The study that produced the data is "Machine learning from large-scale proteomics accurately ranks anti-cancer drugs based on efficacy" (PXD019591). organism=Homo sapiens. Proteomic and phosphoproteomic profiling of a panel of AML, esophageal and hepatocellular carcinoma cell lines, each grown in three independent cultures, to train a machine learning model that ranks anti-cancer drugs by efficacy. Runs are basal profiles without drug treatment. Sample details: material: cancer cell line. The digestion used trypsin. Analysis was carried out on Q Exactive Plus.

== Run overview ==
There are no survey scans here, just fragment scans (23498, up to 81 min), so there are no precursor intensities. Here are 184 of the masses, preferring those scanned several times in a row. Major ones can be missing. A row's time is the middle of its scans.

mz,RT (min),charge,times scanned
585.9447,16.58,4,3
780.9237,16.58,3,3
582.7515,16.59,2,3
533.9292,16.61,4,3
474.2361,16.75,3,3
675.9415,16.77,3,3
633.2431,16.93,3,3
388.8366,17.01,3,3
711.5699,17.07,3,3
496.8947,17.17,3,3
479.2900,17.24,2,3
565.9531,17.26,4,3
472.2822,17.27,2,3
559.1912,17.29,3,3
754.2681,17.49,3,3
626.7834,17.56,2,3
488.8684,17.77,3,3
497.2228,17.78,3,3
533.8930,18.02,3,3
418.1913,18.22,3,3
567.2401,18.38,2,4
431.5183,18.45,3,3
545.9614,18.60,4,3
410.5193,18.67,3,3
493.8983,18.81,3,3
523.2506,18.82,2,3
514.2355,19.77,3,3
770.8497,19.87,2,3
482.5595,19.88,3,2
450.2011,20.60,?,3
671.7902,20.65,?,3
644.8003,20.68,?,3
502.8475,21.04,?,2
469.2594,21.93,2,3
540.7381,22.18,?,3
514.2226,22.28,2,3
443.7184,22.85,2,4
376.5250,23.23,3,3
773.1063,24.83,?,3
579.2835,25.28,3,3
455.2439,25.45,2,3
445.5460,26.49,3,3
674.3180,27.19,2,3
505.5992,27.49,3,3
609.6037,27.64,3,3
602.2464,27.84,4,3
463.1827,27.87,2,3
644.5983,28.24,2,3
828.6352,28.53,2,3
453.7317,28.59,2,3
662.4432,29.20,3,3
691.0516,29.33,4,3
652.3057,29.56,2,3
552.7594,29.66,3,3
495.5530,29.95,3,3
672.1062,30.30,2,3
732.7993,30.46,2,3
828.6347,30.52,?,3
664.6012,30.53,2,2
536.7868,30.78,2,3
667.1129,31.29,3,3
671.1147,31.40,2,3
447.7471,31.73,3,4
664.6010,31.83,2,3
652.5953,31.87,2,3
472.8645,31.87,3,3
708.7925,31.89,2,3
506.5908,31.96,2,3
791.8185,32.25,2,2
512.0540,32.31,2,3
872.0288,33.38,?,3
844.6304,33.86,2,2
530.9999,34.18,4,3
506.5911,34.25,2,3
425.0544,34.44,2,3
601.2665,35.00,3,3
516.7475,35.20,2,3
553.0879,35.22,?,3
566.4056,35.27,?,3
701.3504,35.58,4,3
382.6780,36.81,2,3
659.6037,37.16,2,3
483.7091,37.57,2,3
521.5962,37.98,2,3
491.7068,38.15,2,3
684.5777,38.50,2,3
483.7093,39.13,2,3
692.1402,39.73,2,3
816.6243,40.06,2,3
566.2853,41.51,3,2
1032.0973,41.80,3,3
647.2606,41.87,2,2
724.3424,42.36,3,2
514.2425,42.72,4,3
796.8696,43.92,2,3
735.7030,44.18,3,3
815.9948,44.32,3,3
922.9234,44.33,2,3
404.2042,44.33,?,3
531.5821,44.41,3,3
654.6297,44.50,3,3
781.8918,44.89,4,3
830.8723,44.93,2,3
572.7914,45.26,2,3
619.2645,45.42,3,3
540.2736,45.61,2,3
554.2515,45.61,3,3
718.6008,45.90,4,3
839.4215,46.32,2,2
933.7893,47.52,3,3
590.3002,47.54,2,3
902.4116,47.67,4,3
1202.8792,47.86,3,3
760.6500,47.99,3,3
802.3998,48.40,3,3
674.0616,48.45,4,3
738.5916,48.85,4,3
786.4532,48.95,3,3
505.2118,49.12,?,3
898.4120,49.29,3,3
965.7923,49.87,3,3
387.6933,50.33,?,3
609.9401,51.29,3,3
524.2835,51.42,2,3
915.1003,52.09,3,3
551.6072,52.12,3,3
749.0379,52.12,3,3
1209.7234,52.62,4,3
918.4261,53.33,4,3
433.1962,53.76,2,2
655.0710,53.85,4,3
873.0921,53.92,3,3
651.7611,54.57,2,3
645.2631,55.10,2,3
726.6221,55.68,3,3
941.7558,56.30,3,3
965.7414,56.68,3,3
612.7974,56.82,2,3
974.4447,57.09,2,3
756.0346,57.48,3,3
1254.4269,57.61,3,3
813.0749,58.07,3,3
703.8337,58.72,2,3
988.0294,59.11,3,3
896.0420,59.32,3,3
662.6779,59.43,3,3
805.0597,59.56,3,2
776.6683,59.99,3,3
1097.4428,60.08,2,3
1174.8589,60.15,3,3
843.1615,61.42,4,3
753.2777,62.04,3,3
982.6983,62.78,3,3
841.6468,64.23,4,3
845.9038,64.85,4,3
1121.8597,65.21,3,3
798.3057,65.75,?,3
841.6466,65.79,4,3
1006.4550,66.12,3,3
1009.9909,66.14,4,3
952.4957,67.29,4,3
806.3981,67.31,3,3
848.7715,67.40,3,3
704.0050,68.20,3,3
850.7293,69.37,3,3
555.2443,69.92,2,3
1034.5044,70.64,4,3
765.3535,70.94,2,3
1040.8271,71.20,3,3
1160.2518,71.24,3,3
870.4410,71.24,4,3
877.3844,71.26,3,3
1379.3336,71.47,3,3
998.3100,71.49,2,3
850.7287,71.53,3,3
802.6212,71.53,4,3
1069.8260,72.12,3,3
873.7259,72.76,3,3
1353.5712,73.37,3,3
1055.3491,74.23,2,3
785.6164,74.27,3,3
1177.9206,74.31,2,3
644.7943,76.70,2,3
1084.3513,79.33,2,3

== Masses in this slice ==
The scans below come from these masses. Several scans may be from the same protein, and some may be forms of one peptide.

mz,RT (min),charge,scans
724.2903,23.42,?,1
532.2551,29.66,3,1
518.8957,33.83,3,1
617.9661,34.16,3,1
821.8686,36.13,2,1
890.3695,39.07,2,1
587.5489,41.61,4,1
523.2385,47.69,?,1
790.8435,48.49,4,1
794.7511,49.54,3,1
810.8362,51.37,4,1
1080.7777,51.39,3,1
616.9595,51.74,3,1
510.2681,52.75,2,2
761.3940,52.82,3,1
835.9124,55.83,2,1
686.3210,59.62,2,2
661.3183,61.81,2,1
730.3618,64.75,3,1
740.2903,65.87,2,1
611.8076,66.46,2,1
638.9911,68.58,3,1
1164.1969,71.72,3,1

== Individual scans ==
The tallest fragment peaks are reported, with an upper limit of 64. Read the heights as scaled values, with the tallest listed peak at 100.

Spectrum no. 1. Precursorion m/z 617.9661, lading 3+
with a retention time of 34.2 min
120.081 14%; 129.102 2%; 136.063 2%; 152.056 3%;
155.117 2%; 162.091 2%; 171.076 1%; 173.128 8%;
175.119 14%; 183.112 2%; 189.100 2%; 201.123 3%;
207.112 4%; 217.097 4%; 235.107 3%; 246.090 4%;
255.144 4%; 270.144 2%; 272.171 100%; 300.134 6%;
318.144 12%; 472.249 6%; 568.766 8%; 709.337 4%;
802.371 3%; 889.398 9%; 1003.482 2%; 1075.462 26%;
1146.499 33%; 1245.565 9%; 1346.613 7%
Leading candidate: FSTVAGESGSADTVRDPR
P(correct): 90%
Protein: Catalase (CAT, P04040)
Assignments:
imm(F)	120.081
internal TV-CO	173.128
y1	175.119
internal TV-H2O	183.112
internal TV	201.123
a2	207.112
b2-H2O	217.097
b2	235.107
y2-NH3	255.144
y2	272.171
b3-H2O	318.144
internal DTVR	472.249
y14²⁺	709.337

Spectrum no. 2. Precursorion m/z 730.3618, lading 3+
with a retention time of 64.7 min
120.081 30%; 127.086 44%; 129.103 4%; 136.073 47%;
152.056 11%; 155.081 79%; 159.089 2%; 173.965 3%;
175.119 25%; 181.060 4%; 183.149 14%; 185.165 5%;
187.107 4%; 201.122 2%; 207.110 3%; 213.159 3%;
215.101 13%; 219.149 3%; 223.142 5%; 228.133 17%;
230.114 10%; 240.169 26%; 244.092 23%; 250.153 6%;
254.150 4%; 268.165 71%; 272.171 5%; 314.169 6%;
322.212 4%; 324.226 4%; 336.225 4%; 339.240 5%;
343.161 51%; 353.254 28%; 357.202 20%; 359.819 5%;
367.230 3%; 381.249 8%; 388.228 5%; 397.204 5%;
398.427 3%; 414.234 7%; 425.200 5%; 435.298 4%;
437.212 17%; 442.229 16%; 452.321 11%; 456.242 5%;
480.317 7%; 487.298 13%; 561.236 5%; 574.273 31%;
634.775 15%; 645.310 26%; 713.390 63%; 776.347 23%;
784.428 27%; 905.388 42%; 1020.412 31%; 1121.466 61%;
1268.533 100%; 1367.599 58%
Leading candidate: GPLLVQDVVFTDEMAHFDR
P(correct): 99%
Protein: Catalase (CAT, P04040)
Assignments:
imm(F)	120.081
a2	127.086
b2	155.081
y1	175.119
internal LV-CO	185.165
internal DV-CO	187.107
internal LV	213.159
internal DV	215.101
internal VQ	228.133
a3	240.169
internal QD	244.092
b3-H2O	250.153
b3	268.165
internal DVV	314.169
internal PLL	324.226
internal VQD	343.161
a4	353.254
b4	381.249
y3	437.212
internal VQDV	442.229
a5	452.321
internal LVQD	456.242
b5	480.317
y9²⁺	561.236
y4	574.273
y10²⁺	634.775
y5	645.310
y6	776.347
y7	905.388
y8	1020.412
y9	1121.466
y10	1268.533
y11	1367.599

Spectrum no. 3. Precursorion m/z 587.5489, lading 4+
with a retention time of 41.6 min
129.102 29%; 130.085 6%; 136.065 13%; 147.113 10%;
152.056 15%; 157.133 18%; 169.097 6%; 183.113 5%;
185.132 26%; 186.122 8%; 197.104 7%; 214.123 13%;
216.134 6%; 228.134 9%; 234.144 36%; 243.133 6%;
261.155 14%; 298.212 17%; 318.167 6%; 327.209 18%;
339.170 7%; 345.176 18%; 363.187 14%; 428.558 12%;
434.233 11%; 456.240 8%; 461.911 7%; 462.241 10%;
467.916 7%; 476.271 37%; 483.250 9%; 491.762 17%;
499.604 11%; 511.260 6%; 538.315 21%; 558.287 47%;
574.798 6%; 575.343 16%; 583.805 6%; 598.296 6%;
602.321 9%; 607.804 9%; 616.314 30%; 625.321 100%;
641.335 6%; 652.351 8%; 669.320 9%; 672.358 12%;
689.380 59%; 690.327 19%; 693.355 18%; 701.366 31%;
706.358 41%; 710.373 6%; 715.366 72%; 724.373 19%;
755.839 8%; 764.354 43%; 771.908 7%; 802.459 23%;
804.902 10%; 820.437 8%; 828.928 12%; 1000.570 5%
Leading candidate: GRLPNNSSRPST[Phospho]PTINVLESK
P(correct): 75%
Competing matches: GRLPNNSSRPS[Phospho]TPTINVLESK (prob. 20%)
Protein: Histone-lysine N-methyltransferase EZH2 (EZH2, Q15910)
Assignments (first sequence):
y1-H2O	129.102
y1-NH3	130.085
y1	147.113
b2-NH3	197.104
y2-H2O	216.134
internal IN	228.134
y2	234.144
internal LE	243.133
b6-NH3²⁺	318.167
b3	327.209
y3-H2O	345.176
y3	363.187
y4	476.271
b9-NH3²⁺	483.250
b9²⁺	491.762
b11-H2O²⁺	574.798
y5	575.343
b11²⁺	583.805
b12-H3PO4²⁺	625.321
b6	652.351
y6-NH3	672.358
y6	689.380
b14-H3PO4²⁺	724.373
b14-H2O²⁺	764.354
y7	802.459
y14²⁺	804.902
y9	1000.570

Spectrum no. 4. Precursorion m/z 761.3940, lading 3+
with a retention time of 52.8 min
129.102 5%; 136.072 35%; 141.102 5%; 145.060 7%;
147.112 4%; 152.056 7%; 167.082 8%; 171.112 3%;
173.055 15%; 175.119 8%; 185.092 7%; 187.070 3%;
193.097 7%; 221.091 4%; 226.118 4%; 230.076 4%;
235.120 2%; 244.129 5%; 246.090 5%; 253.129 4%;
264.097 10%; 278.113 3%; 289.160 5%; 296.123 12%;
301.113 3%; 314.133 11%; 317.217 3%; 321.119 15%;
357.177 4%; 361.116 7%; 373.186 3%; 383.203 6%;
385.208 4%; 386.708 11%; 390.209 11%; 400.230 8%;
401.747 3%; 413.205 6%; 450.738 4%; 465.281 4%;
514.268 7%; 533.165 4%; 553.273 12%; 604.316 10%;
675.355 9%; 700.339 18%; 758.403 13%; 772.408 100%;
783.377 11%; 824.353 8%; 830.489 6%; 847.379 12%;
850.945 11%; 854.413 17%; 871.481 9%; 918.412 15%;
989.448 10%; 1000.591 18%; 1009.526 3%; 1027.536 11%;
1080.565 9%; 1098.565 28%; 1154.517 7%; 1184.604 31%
Leading candidate: SPLRPT[Phospho]PVVAPSEVPAGFPQR
P(correct): 65%
Competing matches: S[Phospho]PLRPTPVVAPSEVPAGFPQR (prob. 35%)
Protein: H2.0-like homeobox protein (HLX, Q14774)
Assignments (first sequence):
b2-H2O	167.082
internal VA	171.112
y1	175.119
b2	185.092
internal PQ	226.118
internal PSE-H2O	296.123
internal PSE	314.133
internal FPQ	373.186
y3-NH3	383.203
y7²⁺	386.708
y3	400.230
internal PSEV	413.205
b9-H3PO4²⁺	465.281
b9²⁺	514.268
y5	604.316
y6	675.355
y7	772.408
b8-H3PO4	830.489
y8	871.481
b10-H3PO4	1000.591
b9-H2O	1009.526
b9	1027.536
b10-H2O	1080.565
b10	1098.565
y11	1184.604

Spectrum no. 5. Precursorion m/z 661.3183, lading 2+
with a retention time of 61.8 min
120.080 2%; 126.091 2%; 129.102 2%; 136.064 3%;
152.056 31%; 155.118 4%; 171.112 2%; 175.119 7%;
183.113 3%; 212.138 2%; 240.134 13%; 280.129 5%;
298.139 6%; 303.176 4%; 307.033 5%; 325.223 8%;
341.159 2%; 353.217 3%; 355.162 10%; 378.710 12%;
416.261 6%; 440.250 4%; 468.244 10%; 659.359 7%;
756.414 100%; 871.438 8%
Leading candidate: LGS[Phospho]LDPGWLQR
P(correct): 99%
Protein: ATP-dependent DNA helicase Q4 (RECQL4, O94761)
Assignments:
b2	171.112
y1	175.119
b3-H3PO4	240.134
y2	303.176
internal PGW	341.159
b4-H3PO4	353.217
y6²⁺	378.710
y3	416.261
b5-H3PO4	468.244
y5	659.359
y6	756.414
y7	871.438

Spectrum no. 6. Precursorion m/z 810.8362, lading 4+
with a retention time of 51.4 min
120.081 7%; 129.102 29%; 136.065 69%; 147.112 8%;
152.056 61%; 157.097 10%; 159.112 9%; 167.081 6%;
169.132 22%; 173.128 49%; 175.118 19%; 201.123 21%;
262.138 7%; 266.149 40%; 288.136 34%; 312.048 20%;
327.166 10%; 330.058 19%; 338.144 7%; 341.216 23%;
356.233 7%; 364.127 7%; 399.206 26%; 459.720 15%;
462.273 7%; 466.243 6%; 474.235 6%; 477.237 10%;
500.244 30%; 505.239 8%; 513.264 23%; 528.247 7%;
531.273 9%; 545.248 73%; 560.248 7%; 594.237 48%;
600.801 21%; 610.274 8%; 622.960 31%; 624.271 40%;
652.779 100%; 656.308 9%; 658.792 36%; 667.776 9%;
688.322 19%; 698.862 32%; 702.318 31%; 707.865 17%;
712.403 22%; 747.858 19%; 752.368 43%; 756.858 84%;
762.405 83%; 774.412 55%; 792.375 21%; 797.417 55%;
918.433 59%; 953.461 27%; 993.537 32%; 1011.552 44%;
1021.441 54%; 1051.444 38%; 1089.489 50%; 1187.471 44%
Leading candidate: SLGYHGSS[Phospho]YSPEGVEPVS[Phospho]PVS[Phospho]SPSLTHDK
P(correct): 90%
Protein: Nuclear receptor corepressor 2 (NCOR2, Q9Y618)
Assignments:
y1-H2O	129.102
y1	147.112
a2	173.128
b2	201.123
y2	262.138
internal PVS[Phospho]	364.127
y9-H3PO4²⁺	477.237
y4	500.244
internal PVS[Phospho]PV	560.248
b12-H3PO4²⁺	624.271
b13-H3PO4²⁺	652.779
y12-H3PO4²⁺	658.792
b7	702.318
y14-H3PO4²⁺	756.858
y7	797.417
y9-H3PO4	953.461
b10-H3PO4	1021.441
y9	1051.444

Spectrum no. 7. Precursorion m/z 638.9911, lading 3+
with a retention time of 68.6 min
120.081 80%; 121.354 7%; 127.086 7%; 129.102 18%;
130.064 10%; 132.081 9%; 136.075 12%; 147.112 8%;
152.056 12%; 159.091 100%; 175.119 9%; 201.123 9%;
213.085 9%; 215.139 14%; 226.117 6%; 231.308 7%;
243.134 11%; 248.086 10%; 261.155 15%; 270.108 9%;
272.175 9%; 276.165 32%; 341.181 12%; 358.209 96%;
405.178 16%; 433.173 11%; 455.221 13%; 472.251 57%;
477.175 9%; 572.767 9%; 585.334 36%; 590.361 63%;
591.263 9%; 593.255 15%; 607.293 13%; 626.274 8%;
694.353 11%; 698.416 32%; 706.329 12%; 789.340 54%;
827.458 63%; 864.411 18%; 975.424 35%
Leading candidate: IQDPDGYWIEILNPNK
P(correct): 99%
Protein: Lactoylglutathione lyase (GLO1, Q04760)
Assignments:
y1-H2O	129.102
imm(Y)	136.075
y1	147.112
imm(W)	159.091
internal DP	213.085
internal IE-CO	215.139
internal IE	243.134
y2	261.155
internal PDG	270.108
y3-NH3	341.181
y3	358.209
internal PDGY	433.173
y4-NH3	455.221
y4	472.251
y5	585.334
b6	626.274
y6	698.416
b7	789.340
y7	827.458
b8	975.424

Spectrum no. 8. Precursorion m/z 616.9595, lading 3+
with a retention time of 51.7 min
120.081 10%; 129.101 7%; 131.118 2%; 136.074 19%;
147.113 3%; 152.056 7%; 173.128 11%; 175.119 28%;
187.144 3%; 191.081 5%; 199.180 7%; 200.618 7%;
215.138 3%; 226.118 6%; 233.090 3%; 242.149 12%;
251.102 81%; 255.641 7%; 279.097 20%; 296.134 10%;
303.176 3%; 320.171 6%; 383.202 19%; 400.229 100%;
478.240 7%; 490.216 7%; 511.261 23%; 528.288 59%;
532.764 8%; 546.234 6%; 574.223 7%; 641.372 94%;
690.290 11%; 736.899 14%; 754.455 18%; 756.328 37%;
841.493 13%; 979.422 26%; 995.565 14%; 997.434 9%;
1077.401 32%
Leading candidate: DYASHLS[Phospho]PGSIIQPQR
P(correct): 99%
Protein: Nuclear receptor corepressor 2 (NCOR2, Q9Y618)
Assignments:
imm(Y)	136.074
y1	175.119
y3²⁺	200.618
internal QP	226.118
internal IQ	242.149
a2	251.102
b2	279.097
internal ASH	296.134
y2	303.176
y3-NH3	383.202
y3	400.229
y4-NH3	511.261
y4	528.288
b5	574.223
y5	641.372
y14-H3PO4²⁺	736.899
y6	754.455
b7-H3PO4	756.328
y7	841.493
y9	995.565
b10-H3PO4	997.434
b10-H2O	1077.401

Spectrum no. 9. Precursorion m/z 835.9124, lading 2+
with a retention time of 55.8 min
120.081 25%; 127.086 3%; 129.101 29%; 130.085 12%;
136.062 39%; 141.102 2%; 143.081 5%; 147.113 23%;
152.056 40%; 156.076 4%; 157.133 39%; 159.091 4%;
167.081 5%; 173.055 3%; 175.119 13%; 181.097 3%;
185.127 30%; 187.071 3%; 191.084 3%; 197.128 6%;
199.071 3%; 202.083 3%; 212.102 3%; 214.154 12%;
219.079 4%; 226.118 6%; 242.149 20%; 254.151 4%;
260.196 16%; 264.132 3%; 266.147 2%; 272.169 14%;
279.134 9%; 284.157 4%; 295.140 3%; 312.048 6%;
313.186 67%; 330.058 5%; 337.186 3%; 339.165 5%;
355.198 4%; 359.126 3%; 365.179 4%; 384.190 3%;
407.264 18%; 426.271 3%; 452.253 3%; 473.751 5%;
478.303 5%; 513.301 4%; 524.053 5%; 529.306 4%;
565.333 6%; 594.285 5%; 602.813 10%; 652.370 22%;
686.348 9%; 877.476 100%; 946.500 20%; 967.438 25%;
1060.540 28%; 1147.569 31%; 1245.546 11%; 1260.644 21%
Leading candidate: ALQLSNS[Phospho]PGASSAFLK
P(correct): 99%
Protein: A-kinase anchor protein 13 (AKAP13, Q12802)
Assignments:
imm(F)	120.081
y1-H2O	129.101
y1-NH3	130.085
y1	147.113
a2	157.133
b2	185.127
internal SN	202.083
internal LQ-CO	214.154
internal PGA	226.118
internal LQ	242.149
y2	260.196
b3	313.186
y3	407.264
b4	426.271
y10-H3PO4²⁺	473.751
y4	478.303
b5	513.301
y5	565.333
y6	652.370
y9	877.476
y10-H3PO4	946.500
y11-H3PO4	1060.540
y12-H3PO4	1147.569
y12	1245.546
y13-H3PO4	1260.644

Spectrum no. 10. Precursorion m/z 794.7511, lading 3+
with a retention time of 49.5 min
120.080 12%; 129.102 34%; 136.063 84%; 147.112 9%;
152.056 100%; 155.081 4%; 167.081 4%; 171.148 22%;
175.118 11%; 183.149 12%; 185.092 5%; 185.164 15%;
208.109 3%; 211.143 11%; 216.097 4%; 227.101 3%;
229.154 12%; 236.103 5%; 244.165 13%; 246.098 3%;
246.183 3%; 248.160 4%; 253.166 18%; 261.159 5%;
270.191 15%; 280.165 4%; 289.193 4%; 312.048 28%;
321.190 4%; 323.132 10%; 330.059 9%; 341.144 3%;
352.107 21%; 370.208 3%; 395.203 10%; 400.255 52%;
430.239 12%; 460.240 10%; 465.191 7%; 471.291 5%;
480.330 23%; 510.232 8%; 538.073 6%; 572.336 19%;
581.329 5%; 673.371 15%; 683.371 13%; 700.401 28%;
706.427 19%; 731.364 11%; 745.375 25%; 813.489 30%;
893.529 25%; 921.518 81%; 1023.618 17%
Leading candidate: LRPLPESQPSSS[Phospho]PLLQTAPGVK
P(correct): 70%
Competing matches: LRPLPESQPSS[Phospho]SPLLQTAPGVK (prob. 15%); LRPLPESQPS[Phospho]SSPLLQTAPGVK (prob. 10%)
Protein: Nuclear receptor corepressor 2 (NCOR2, Q9Y618)
Assignments (first sequence):
y1-H2O	129.102
y1	147.112
internal PG	155.081
internal PS-H2O	167.081
b3-H2O²⁺	175.118
internal PL-CO	183.149
internal PS	185.092
internal PL	211.143
internal SQ	216.097
internal PE	227.101
y2-NH3	229.154
y2	246.183
b2-NH3	253.166
b2	270.191
b5²⁺	289.193
y4	400.255
y5	471.291
b4	480.330
y6	572.336
y7-NH3	683.371
y7	700.401
b6	706.427
y14²⁺	731.364
y8	813.489
b8	921.518
y10	1023.618

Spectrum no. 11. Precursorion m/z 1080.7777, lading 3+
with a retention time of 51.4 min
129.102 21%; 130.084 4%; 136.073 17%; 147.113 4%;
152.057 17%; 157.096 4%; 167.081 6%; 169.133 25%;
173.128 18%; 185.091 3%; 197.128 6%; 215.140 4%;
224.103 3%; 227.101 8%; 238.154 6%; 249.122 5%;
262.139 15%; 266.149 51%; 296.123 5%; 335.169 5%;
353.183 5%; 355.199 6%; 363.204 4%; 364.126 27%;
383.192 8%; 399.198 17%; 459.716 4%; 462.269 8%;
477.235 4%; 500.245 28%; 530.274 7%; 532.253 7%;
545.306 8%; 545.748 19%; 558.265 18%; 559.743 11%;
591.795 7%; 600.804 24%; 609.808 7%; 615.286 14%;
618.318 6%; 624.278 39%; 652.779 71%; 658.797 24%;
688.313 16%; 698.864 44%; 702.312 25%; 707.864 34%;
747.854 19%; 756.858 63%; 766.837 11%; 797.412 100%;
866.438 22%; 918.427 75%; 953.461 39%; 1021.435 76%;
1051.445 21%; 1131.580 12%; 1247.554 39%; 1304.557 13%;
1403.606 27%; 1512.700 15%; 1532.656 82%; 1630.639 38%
The same neutral mass as scan 6, in a different charge state and at about the same time. A modification may sit on another residue here, which would move the fragments between the two sites. Shared peaks include scan 6's b7, y1, y2, y4, y7 and y9.
Leading candidate: SLGYHGSS[Phospho]YSPEGVEPVS[Phospho]PVSS[Phospho]PSLTHDK
P(correct): 90%
Competing matches: SLGYHGSSYS[Phospho]PEGVEPVS[Phospho]PVS[Phospho]SPSLTHDK (prob. 5%)
Protein: Nuclear receptor corepressor 2 (NCOR2, Q9Y618)
Assignments (first sequence):
y1-H2O	129.102
y1-NH3	130.084
imm(Y)	136.073
y1	147.113
internal GV	157.096
internal SP-H2O	167.081
internal PV-CO	169.133
a2	173.128
internal SP	185.091
internal PV	197.128
internal LT	215.140
internal PE	227.101
y2	262.139
internal PVS[Phospho]	364.126
internal PEGV	383.192
y3	399.198
y9-H3PO4²⁺	477.235
y4	500.245
a5	530.274
b5	558.265
b11-H3PO4²⁺	559.743
b6	615.286
y11²⁺	624.278
b13-H3PO4²⁺	652.779
y12-H3PO4²⁺	658.797
b7	702.312
y14-H3PO4²⁺	756.858
b15-H3PO4²⁺	766.837
y7	797.412
y8-H3PO4	866.438
y9-H3PO4	953.461
b10-H3PO4	1021.435
y9	1051.445
y11	1247.554
b13-H3PO4	1304.557
b14-H3PO4	1403.606
y14-H3PO4	1512.700
b15-H3PO4	1532.656
b15	1630.639

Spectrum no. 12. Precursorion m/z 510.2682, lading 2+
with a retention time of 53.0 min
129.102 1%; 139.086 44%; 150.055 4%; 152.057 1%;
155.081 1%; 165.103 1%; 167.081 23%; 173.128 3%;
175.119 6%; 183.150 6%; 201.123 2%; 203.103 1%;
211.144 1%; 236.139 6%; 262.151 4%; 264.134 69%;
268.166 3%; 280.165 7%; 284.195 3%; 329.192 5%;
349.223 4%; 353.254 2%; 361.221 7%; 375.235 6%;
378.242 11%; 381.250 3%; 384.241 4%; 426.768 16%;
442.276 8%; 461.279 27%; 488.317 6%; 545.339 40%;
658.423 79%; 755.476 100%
Leading candidate: S[Phospho]PPLGLISR
P(correct): 99%
Protein: Mitogen-activated protein kinase kinase kinase 11 (MAP3K11, Q16584)
Assignments:
b2-H3PO4	167.081
internal IS-CO	173.128
y1	175.119
internal PL-CO	183.150
internal IS	201.123
internal PL	211.144
y2	262.151
b3-H3PO4	264.134
internal PLG	268.166
internal LGL	284.195
y3	375.235
y7²⁺	378.242
internal PLGL	381.250
y8²⁺	426.768
precursor-H3PO4²⁺	461.279
y4	488.317
y5	545.339
y6	658.423
y7	755.476

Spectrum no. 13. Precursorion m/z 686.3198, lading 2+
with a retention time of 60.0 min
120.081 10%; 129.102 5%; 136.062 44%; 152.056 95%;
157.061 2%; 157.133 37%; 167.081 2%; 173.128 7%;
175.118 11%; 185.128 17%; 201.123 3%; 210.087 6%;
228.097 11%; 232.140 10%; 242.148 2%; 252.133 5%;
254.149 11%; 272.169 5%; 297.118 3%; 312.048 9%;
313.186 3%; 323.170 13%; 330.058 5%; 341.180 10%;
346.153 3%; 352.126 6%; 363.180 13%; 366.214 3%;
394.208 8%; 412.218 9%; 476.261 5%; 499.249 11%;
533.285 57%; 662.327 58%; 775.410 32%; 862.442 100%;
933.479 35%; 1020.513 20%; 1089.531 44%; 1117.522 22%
Leading candidate: AIS[Phospho]SASIEGLMGR
P(correct): 99%
Protein: Nuclear receptor corepressor 2 (NCOR2, Q9Y618)
Assignments:
a2	157.133
internal SI-CO	173.128
y1	175.118
b2	185.128
internal SI	201.123
y2	232.140
b3-H3PO4	254.149
b4-H3PO4	341.180
y3-NH3	346.153
b3	352.126
y3	363.180
b5-H3PO4	412.218
y4	476.261
b6-H3PO4	499.249
y5	533.285
y6	662.327
y7	775.410
y8	862.442
y9	933.479
y10	1020.513
y11-H3PO4	1089.531

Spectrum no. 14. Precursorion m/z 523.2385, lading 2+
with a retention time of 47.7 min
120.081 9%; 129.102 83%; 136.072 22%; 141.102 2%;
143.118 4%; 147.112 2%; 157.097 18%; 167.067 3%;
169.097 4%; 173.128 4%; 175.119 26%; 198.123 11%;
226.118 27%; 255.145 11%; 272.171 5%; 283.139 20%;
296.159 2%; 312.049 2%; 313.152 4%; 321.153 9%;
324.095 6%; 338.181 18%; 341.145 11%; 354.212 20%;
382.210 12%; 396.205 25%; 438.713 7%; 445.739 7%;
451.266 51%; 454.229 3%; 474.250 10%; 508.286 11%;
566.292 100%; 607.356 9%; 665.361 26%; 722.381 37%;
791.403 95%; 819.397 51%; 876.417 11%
Leading candidate: GVS[Phospho]GVDLYR
P(correct): 99%
Protein: Nuclear receptor corepressor 2 (NCOR2, Q9Y618)
Assignments:
a2	129.102
b2	157.097
y1	175.119
b3-H3PO4	226.118
b4-H3PO4	283.139
y2-NH3	321.153
b3	324.095
y2	338.181
b5-H3PO4	382.210
y7-H3PO4²⁺	396.205
y8-H3PO4²⁺	445.739
y3	451.266
precursor-H3PO4²⁺	474.250
y4	566.292
y5	665.361
y6	722.381
y7-H3PO4	791.403

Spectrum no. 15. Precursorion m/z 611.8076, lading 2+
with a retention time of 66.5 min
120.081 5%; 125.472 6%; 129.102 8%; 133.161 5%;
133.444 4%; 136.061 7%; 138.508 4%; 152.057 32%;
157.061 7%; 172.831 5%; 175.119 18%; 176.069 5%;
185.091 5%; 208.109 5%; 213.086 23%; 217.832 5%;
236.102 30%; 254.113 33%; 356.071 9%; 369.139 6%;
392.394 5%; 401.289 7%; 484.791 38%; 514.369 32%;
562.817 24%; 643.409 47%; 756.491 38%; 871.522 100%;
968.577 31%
Leading candidate: SS[Phospho]PDLELLLR
P(correct): 85%
Competing matches: S[Phospho]SPDLELLLR (prob. 15%)
Protein: Solute carrier family 35 member C2 (SLC35C2, Q9NQQ7)
Assignments (first sequence):
b2-H3PO4	157.061
y1	175.119
internal PD-CO	185.091
internal PD	213.086
b3-H3PO4	254.113
b4-H3PO4	369.139
y3	401.289
y8²⁺	484.791
y4	514.369
precursor-H3PO4²⁺	562.817
y5	643.409
y6	756.491
y7	871.522
y8	968.577

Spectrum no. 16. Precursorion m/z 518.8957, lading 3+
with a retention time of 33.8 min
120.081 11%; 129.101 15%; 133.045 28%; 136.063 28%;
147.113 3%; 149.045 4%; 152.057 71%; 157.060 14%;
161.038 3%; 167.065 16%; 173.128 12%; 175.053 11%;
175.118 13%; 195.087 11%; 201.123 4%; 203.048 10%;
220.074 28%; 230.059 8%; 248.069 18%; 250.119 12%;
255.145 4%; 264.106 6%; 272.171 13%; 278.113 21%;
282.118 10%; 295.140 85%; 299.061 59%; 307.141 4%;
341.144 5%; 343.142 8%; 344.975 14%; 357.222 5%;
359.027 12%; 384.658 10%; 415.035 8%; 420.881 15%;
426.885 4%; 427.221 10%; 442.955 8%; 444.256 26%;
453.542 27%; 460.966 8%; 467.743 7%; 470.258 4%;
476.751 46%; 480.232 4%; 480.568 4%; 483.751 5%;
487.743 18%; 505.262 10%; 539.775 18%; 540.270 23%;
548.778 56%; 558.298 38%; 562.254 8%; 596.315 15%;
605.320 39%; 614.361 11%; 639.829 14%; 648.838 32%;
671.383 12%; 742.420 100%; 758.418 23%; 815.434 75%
Leading candidate: no reliable match

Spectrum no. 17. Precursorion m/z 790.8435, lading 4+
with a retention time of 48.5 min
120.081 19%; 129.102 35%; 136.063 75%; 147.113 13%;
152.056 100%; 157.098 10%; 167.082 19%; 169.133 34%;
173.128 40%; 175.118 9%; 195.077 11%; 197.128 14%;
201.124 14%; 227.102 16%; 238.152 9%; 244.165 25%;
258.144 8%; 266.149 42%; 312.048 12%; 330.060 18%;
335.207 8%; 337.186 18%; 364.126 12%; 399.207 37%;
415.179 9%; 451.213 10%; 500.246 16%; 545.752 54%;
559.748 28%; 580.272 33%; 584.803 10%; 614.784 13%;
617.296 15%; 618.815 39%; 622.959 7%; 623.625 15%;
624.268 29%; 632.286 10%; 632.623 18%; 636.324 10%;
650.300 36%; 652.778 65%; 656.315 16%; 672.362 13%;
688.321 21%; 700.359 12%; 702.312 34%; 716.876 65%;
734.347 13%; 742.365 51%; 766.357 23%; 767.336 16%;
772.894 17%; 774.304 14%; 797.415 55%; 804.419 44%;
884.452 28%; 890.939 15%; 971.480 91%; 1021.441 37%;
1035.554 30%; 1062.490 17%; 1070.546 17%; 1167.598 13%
Against scan 11, this peptide measures about 79.97 Da lighter. The peaks in common include that scan's b7, y1, y4 and y7. Shifted by that mass: scan 11's y9 to 971.480, y11 to 1167.598.
Leading candidate: SLGYHGSSYS[Phospho]PEGVEPVS[Phospho]PVSSPSLTHDK
P(correct): 50%
Competing matches: SLGYHGS[Phospho]SYSPEGVEPVS[Phospho]PVSSPSLTHDK (prob. 25%); SLGYHGSS[Phospho]YSPEGVEPVS[Phospho]PVSSPSLTHDK (prob. 20%)
Protein: Nuclear receptor corepressor 2 (NCOR2, Q9Y618)
Assignments (first sequence):
y1-H2O	129.102
y1	147.113
internal GV	157.098
internal PV-CO	169.133
a2	173.128
internal PV	197.128
b2	201.124
internal PE	227.102
b3	258.144
internal PVS[Phospho]	364.126
internal EGVE	415.179
y4	500.246
b11-H3PO4²⁺	559.748
y12-H3PO4²⁺	618.815
b12-H3PO4²⁺	624.268
b13-H3PO4²⁺	652.778
y6	700.359
b7	702.312
y14-H3PO4²⁺	716.876
precursor-H3PO4⁴⁺	766.357
y7	797.415
y8	884.452
y9	971.480
b10-H3PO4	1021.441
y10	1070.546
y11	1167.598

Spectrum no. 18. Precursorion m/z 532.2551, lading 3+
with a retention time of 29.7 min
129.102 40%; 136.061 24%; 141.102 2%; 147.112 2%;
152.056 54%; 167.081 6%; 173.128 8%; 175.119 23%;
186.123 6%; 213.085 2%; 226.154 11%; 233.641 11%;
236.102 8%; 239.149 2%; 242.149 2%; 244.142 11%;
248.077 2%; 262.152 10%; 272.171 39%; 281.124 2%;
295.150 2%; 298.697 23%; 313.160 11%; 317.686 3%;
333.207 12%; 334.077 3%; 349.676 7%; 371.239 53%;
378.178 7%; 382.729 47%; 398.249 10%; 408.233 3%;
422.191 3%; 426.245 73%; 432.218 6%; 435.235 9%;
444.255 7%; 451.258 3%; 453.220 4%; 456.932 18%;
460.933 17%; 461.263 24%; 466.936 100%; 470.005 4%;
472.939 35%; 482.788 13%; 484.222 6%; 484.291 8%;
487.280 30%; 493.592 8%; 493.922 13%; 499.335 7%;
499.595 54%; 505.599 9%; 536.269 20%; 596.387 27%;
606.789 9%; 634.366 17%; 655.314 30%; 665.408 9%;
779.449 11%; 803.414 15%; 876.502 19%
Leading candidate: RSS[Phospho]LPPNS[Phospho]PKPVR
P(correct): 85%
Competing matches: RS[Phospho]SLPPNS[Phospho]PKPVR (prob. 15%)
Protein: C-myc promoter-binding protein (DENND4A, Q7Z401)
Assignments (first sequence):
y1	175.119
y3²⁺	186.123
b2	244.142
b5-H3PO4²⁺	262.152
y5²⁺	298.697
b3-H3PO4	313.160
y6-H3PO4²⁺	333.207
y3	371.239
b4-H3PO4	426.245
y9-H3PO4²⁺	487.280
y4	499.335
precursor-H3PO4³⁺	499.595
y9²⁺	536.269
y5	596.387
y6-H3PO4	665.408
y7-H3PO4	779.449
y8-H3PO4	876.502

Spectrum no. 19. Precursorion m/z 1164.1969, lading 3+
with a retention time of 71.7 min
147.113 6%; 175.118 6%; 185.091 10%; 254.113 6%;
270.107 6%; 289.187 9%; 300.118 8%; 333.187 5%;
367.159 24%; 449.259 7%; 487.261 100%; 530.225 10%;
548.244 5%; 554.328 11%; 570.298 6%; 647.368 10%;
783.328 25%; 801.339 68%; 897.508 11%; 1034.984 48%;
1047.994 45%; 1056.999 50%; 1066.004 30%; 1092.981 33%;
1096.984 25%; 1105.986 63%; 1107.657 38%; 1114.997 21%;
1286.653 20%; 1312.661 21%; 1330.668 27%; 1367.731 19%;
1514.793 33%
Leading candidate: SPS[Phospho]PSQYSMVSDAETESIFMEPIHLSSAIAAK
P(correct): 25%
Competing matches: S[Phospho]PSPSQYSMVSDAETESIFMEPIHLSSAIAAK (prob. 15%); SPSPSQY[Phospho]SMVSDAETESIFMEPIHLSSAIAAK (prob. 15%); SPSPSQYSMVS[Phospho]DAETESIFMEPIHLSSAIAAK (prob. 5%)
Protein: Serine/threonine/tyrosine-interacting-like protein 2 (STYXL2, Q5VZP5), if the peptide is right
Assignments (first sequence):
y1	147.113
b2	185.091
b3-H3PO4	254.113
y3	289.187
y9²⁺	449.259
y11²⁺	554.328
y7	647.368
y9	897.508
y11	1107.657
y13	1367.731
y14	1514.793

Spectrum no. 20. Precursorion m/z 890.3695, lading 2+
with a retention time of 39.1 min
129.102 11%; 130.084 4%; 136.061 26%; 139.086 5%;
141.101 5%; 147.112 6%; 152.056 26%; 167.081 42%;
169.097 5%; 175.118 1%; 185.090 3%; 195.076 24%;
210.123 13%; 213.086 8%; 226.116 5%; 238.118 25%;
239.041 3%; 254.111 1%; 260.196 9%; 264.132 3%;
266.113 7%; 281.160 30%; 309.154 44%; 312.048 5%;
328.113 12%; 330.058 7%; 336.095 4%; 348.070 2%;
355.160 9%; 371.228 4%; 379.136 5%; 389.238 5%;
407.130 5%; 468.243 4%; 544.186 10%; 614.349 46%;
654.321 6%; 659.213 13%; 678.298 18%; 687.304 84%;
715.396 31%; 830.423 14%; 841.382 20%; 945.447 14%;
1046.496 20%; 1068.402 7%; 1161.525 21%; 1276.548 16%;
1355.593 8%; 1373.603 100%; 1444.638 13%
Leading candidate: AS[Phospho]PAPDDTDDTPQELK
P(correct): 99%
Protein: Interactor protein for cytohesin exchange factors 1 (IPCEF1, Q8WWN9) (or a close relative)
Assignments:
y1-H2O	129.102
y1-NH3	130.084
internal PA-CO	141.101
y1	147.112
internal PA	169.097
internal PD-CO	185.090
internal PD	213.086
internal PQ	226.116
b3-H3PO4	238.118
b2	239.041
y2	260.196
b4-H3PO4	309.154
internal PDD	328.113
b3	336.095
internal PQE	355.160
y3-H2O	371.228
a4	379.136
y3	389.238
b4	407.130
internal PQEL	468.243
internal PDDTD	544.186
y5	614.349
internal PDDTDD	659.213
y12-H2O²⁺	678.298
y12²⁺	687.304
y6	715.396
y7	830.423
precursor-H3PO4²⁺	841.382
y8	945.447
y9	1046.496
b11-H3PO4	1068.402
y10	1161.525
y11	1276.548
y12-H2O	1355.593
y12	1373.603
y13	1444.638

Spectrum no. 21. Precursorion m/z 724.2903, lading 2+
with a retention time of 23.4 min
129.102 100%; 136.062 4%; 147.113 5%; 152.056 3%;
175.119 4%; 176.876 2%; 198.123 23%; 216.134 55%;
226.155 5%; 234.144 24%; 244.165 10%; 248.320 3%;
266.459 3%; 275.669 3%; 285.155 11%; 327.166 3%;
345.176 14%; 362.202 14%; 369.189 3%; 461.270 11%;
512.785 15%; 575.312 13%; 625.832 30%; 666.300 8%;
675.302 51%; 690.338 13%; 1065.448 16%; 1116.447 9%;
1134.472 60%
Leading candidate: SKS[Phospho]EDMDNVQSK
P(correct): 95%
Protein: Activating transcription factor 7-interacting protein 1 (ATF7IP, Q6VMQ6)
Assignments:
y1-H2O	129.102
y1	147.113
b2-H2O	198.123
b2	216.134
y2	234.144
b3-H3PO4	285.155
y3-NH3	345.176
y3	362.202
y4	461.270
y5	575.312
precursor-H3PO4²⁺	675.302
y6	690.338
y9	1065.448
y10-H3PO4	1134.472

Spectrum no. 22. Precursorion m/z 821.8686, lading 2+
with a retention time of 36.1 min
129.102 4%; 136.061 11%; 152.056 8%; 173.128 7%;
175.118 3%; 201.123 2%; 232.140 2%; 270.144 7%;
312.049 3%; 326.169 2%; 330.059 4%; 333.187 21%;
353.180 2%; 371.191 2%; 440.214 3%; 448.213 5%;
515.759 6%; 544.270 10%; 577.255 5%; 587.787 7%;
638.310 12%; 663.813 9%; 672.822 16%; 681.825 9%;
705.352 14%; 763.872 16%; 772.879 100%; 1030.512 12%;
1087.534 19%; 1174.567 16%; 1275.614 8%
Leading candidate: SIS[Phospho]TSGPLDKEDTGR
P(correct): 95%
Protein: C-myc promoter-binding protein (DENND4A, Q7Z401)
Assignments:
a2	173.128
y1	175.118
b2	201.123
y2	232.140
b3-H3PO4	270.144
internal PLD	326.169
y3	333.187
b4-H3PO4	371.191
y4	448.213
y9²⁺	515.759
y10²⁺	544.270
y5	577.255
y11²⁺	587.787
y12²⁺	638.310
y13-H3PO4²⁺	672.822
y6	705.352
precursor-H3PO4²⁺	772.879
y9	1030.512
y10	1087.534
y11	1174.567
y12	1275.614

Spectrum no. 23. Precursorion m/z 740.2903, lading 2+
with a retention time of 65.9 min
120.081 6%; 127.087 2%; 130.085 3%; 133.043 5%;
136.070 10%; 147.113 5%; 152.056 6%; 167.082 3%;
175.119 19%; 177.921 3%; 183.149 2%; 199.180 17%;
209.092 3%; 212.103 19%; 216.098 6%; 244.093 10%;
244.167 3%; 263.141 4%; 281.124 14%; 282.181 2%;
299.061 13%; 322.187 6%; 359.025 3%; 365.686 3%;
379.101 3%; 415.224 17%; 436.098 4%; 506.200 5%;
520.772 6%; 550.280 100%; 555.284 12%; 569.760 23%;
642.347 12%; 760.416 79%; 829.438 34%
Leading candidate: SSS[Phospho]PNS[Phospho]PLPMFR
P(correct): 55%
Competing matches: SS[Phospho]SPNS[Phospho]PLPMFR (prob. 25%); S[Phospho]SSPNS[Phospho]PLPMFR (prob. 15%)
Protein: C-myc promoter-binding protein (DENND4A, Q7Z401)
Assignments (first sequence):
imm(F)	120.081
y1	175.119
internal PN	212.103
b3-H3PO4	244.093
y2	322.187
internal S[Phospho]PN	379.101
y7-H3PO4²⁺	415.224
y9-H3PO4²⁺	520.772
y4	550.280
y9²⁺	569.760
y6	760.416
y7-H3PO4	829.438

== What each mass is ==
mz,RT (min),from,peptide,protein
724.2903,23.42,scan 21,SKS[Phospho]EDMDNVQSK,ATF7IP
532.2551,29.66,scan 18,RSS[Phospho]LPPNS[Phospho]PKPVR (site uncertain),DENND4A
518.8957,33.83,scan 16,no label,-
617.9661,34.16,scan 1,FSTVAGESGSADTVRDPR,CAT
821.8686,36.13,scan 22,SIS[Phospho]TSGPLDKEDTGR,DENND4A
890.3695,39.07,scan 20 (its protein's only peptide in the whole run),AS[Phospho]PAPDDTDDTPQELK,IPCEF1 (or a close relative) (rests on one peptide)
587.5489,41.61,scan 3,GRLPNNSSRPST[Phospho]PTINVLESK (site uncertain),EZH2
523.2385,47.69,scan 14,GVS[Phospho]GVDLYR,NCOR2
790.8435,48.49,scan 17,SLGYHGSSYS[Phospho]PEGVEPVS[Phospho]PVSSPSLTHDK (site uncertain),NCOR2
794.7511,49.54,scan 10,LRPLPESQPSSS[Phospho]PLLQTAPGVK (site uncertain),NCOR2
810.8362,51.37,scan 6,SLGYHGSS[Phospho]YSPEGVEPVS[Phospho]PVS[Phospho]SPSLTHDK,NCOR2
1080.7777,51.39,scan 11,SLGYHGSS[Phospho]YSPEGVEPVS[Phospho]PVSS[Phospho]PSLTHDK (site uncertain),NCOR2
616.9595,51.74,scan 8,DYASHLS[Phospho]PGSIIQPQR,NCOR2
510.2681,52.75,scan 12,S[Phospho]PPLGLISR,MAP3K11
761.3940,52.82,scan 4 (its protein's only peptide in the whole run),SPLRPT[Phospho]PVVAPSEVPAGFPQR (site uncertain),HLX (rests on one peptide)
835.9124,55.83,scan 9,ALQLSNS[Phospho]PGASSAFLK,AKAP13
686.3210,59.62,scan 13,AIS[Phospho]SASIEGLMGR,NCOR2
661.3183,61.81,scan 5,LGS[Phospho]LDPGWLQR,RECQL4
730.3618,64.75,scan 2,GPLLVQDVVFTDEMAHFDR,CAT
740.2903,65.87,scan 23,SSS[Phospho]PNS[Phospho]PLPMFR (site uncertain),DENND4A
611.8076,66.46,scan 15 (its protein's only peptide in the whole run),SS[Phospho]PDLELLLR (site uncertain),SLC35C2 (rests on one peptide)
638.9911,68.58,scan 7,IQDPDGYWIEILNPNK,GLO1
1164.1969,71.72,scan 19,SPS[Phospho]PSQYSMVSDAETESIFMEPIHLSSAIAAK (only a guess),"STYXL2, if the peptide is right"

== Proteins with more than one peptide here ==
- Scans 1 and 2: 2 peptides of Catalase (CAT, P04040). These scans cover residues 48-66 and 113-130 of its 527 residues.
- Scans 6, 8, 10, 11, 13, 14 and 17: 5 peptides of Nuclear receptor corepressor 2 (NCOR2, Q9Y618). These scans cover residues 48-63, 1321-1333, 1617-1625, 2037-2065 and 2103-2124 of its 2514 residues.
- Scans 18, 22 and 23: 3 peptides of C-myc promoter-binding protein (DENND4A, Q7Z401). These scans cover residues 726-737, 1249-1261 and 1587-1601 of its 1863 residues.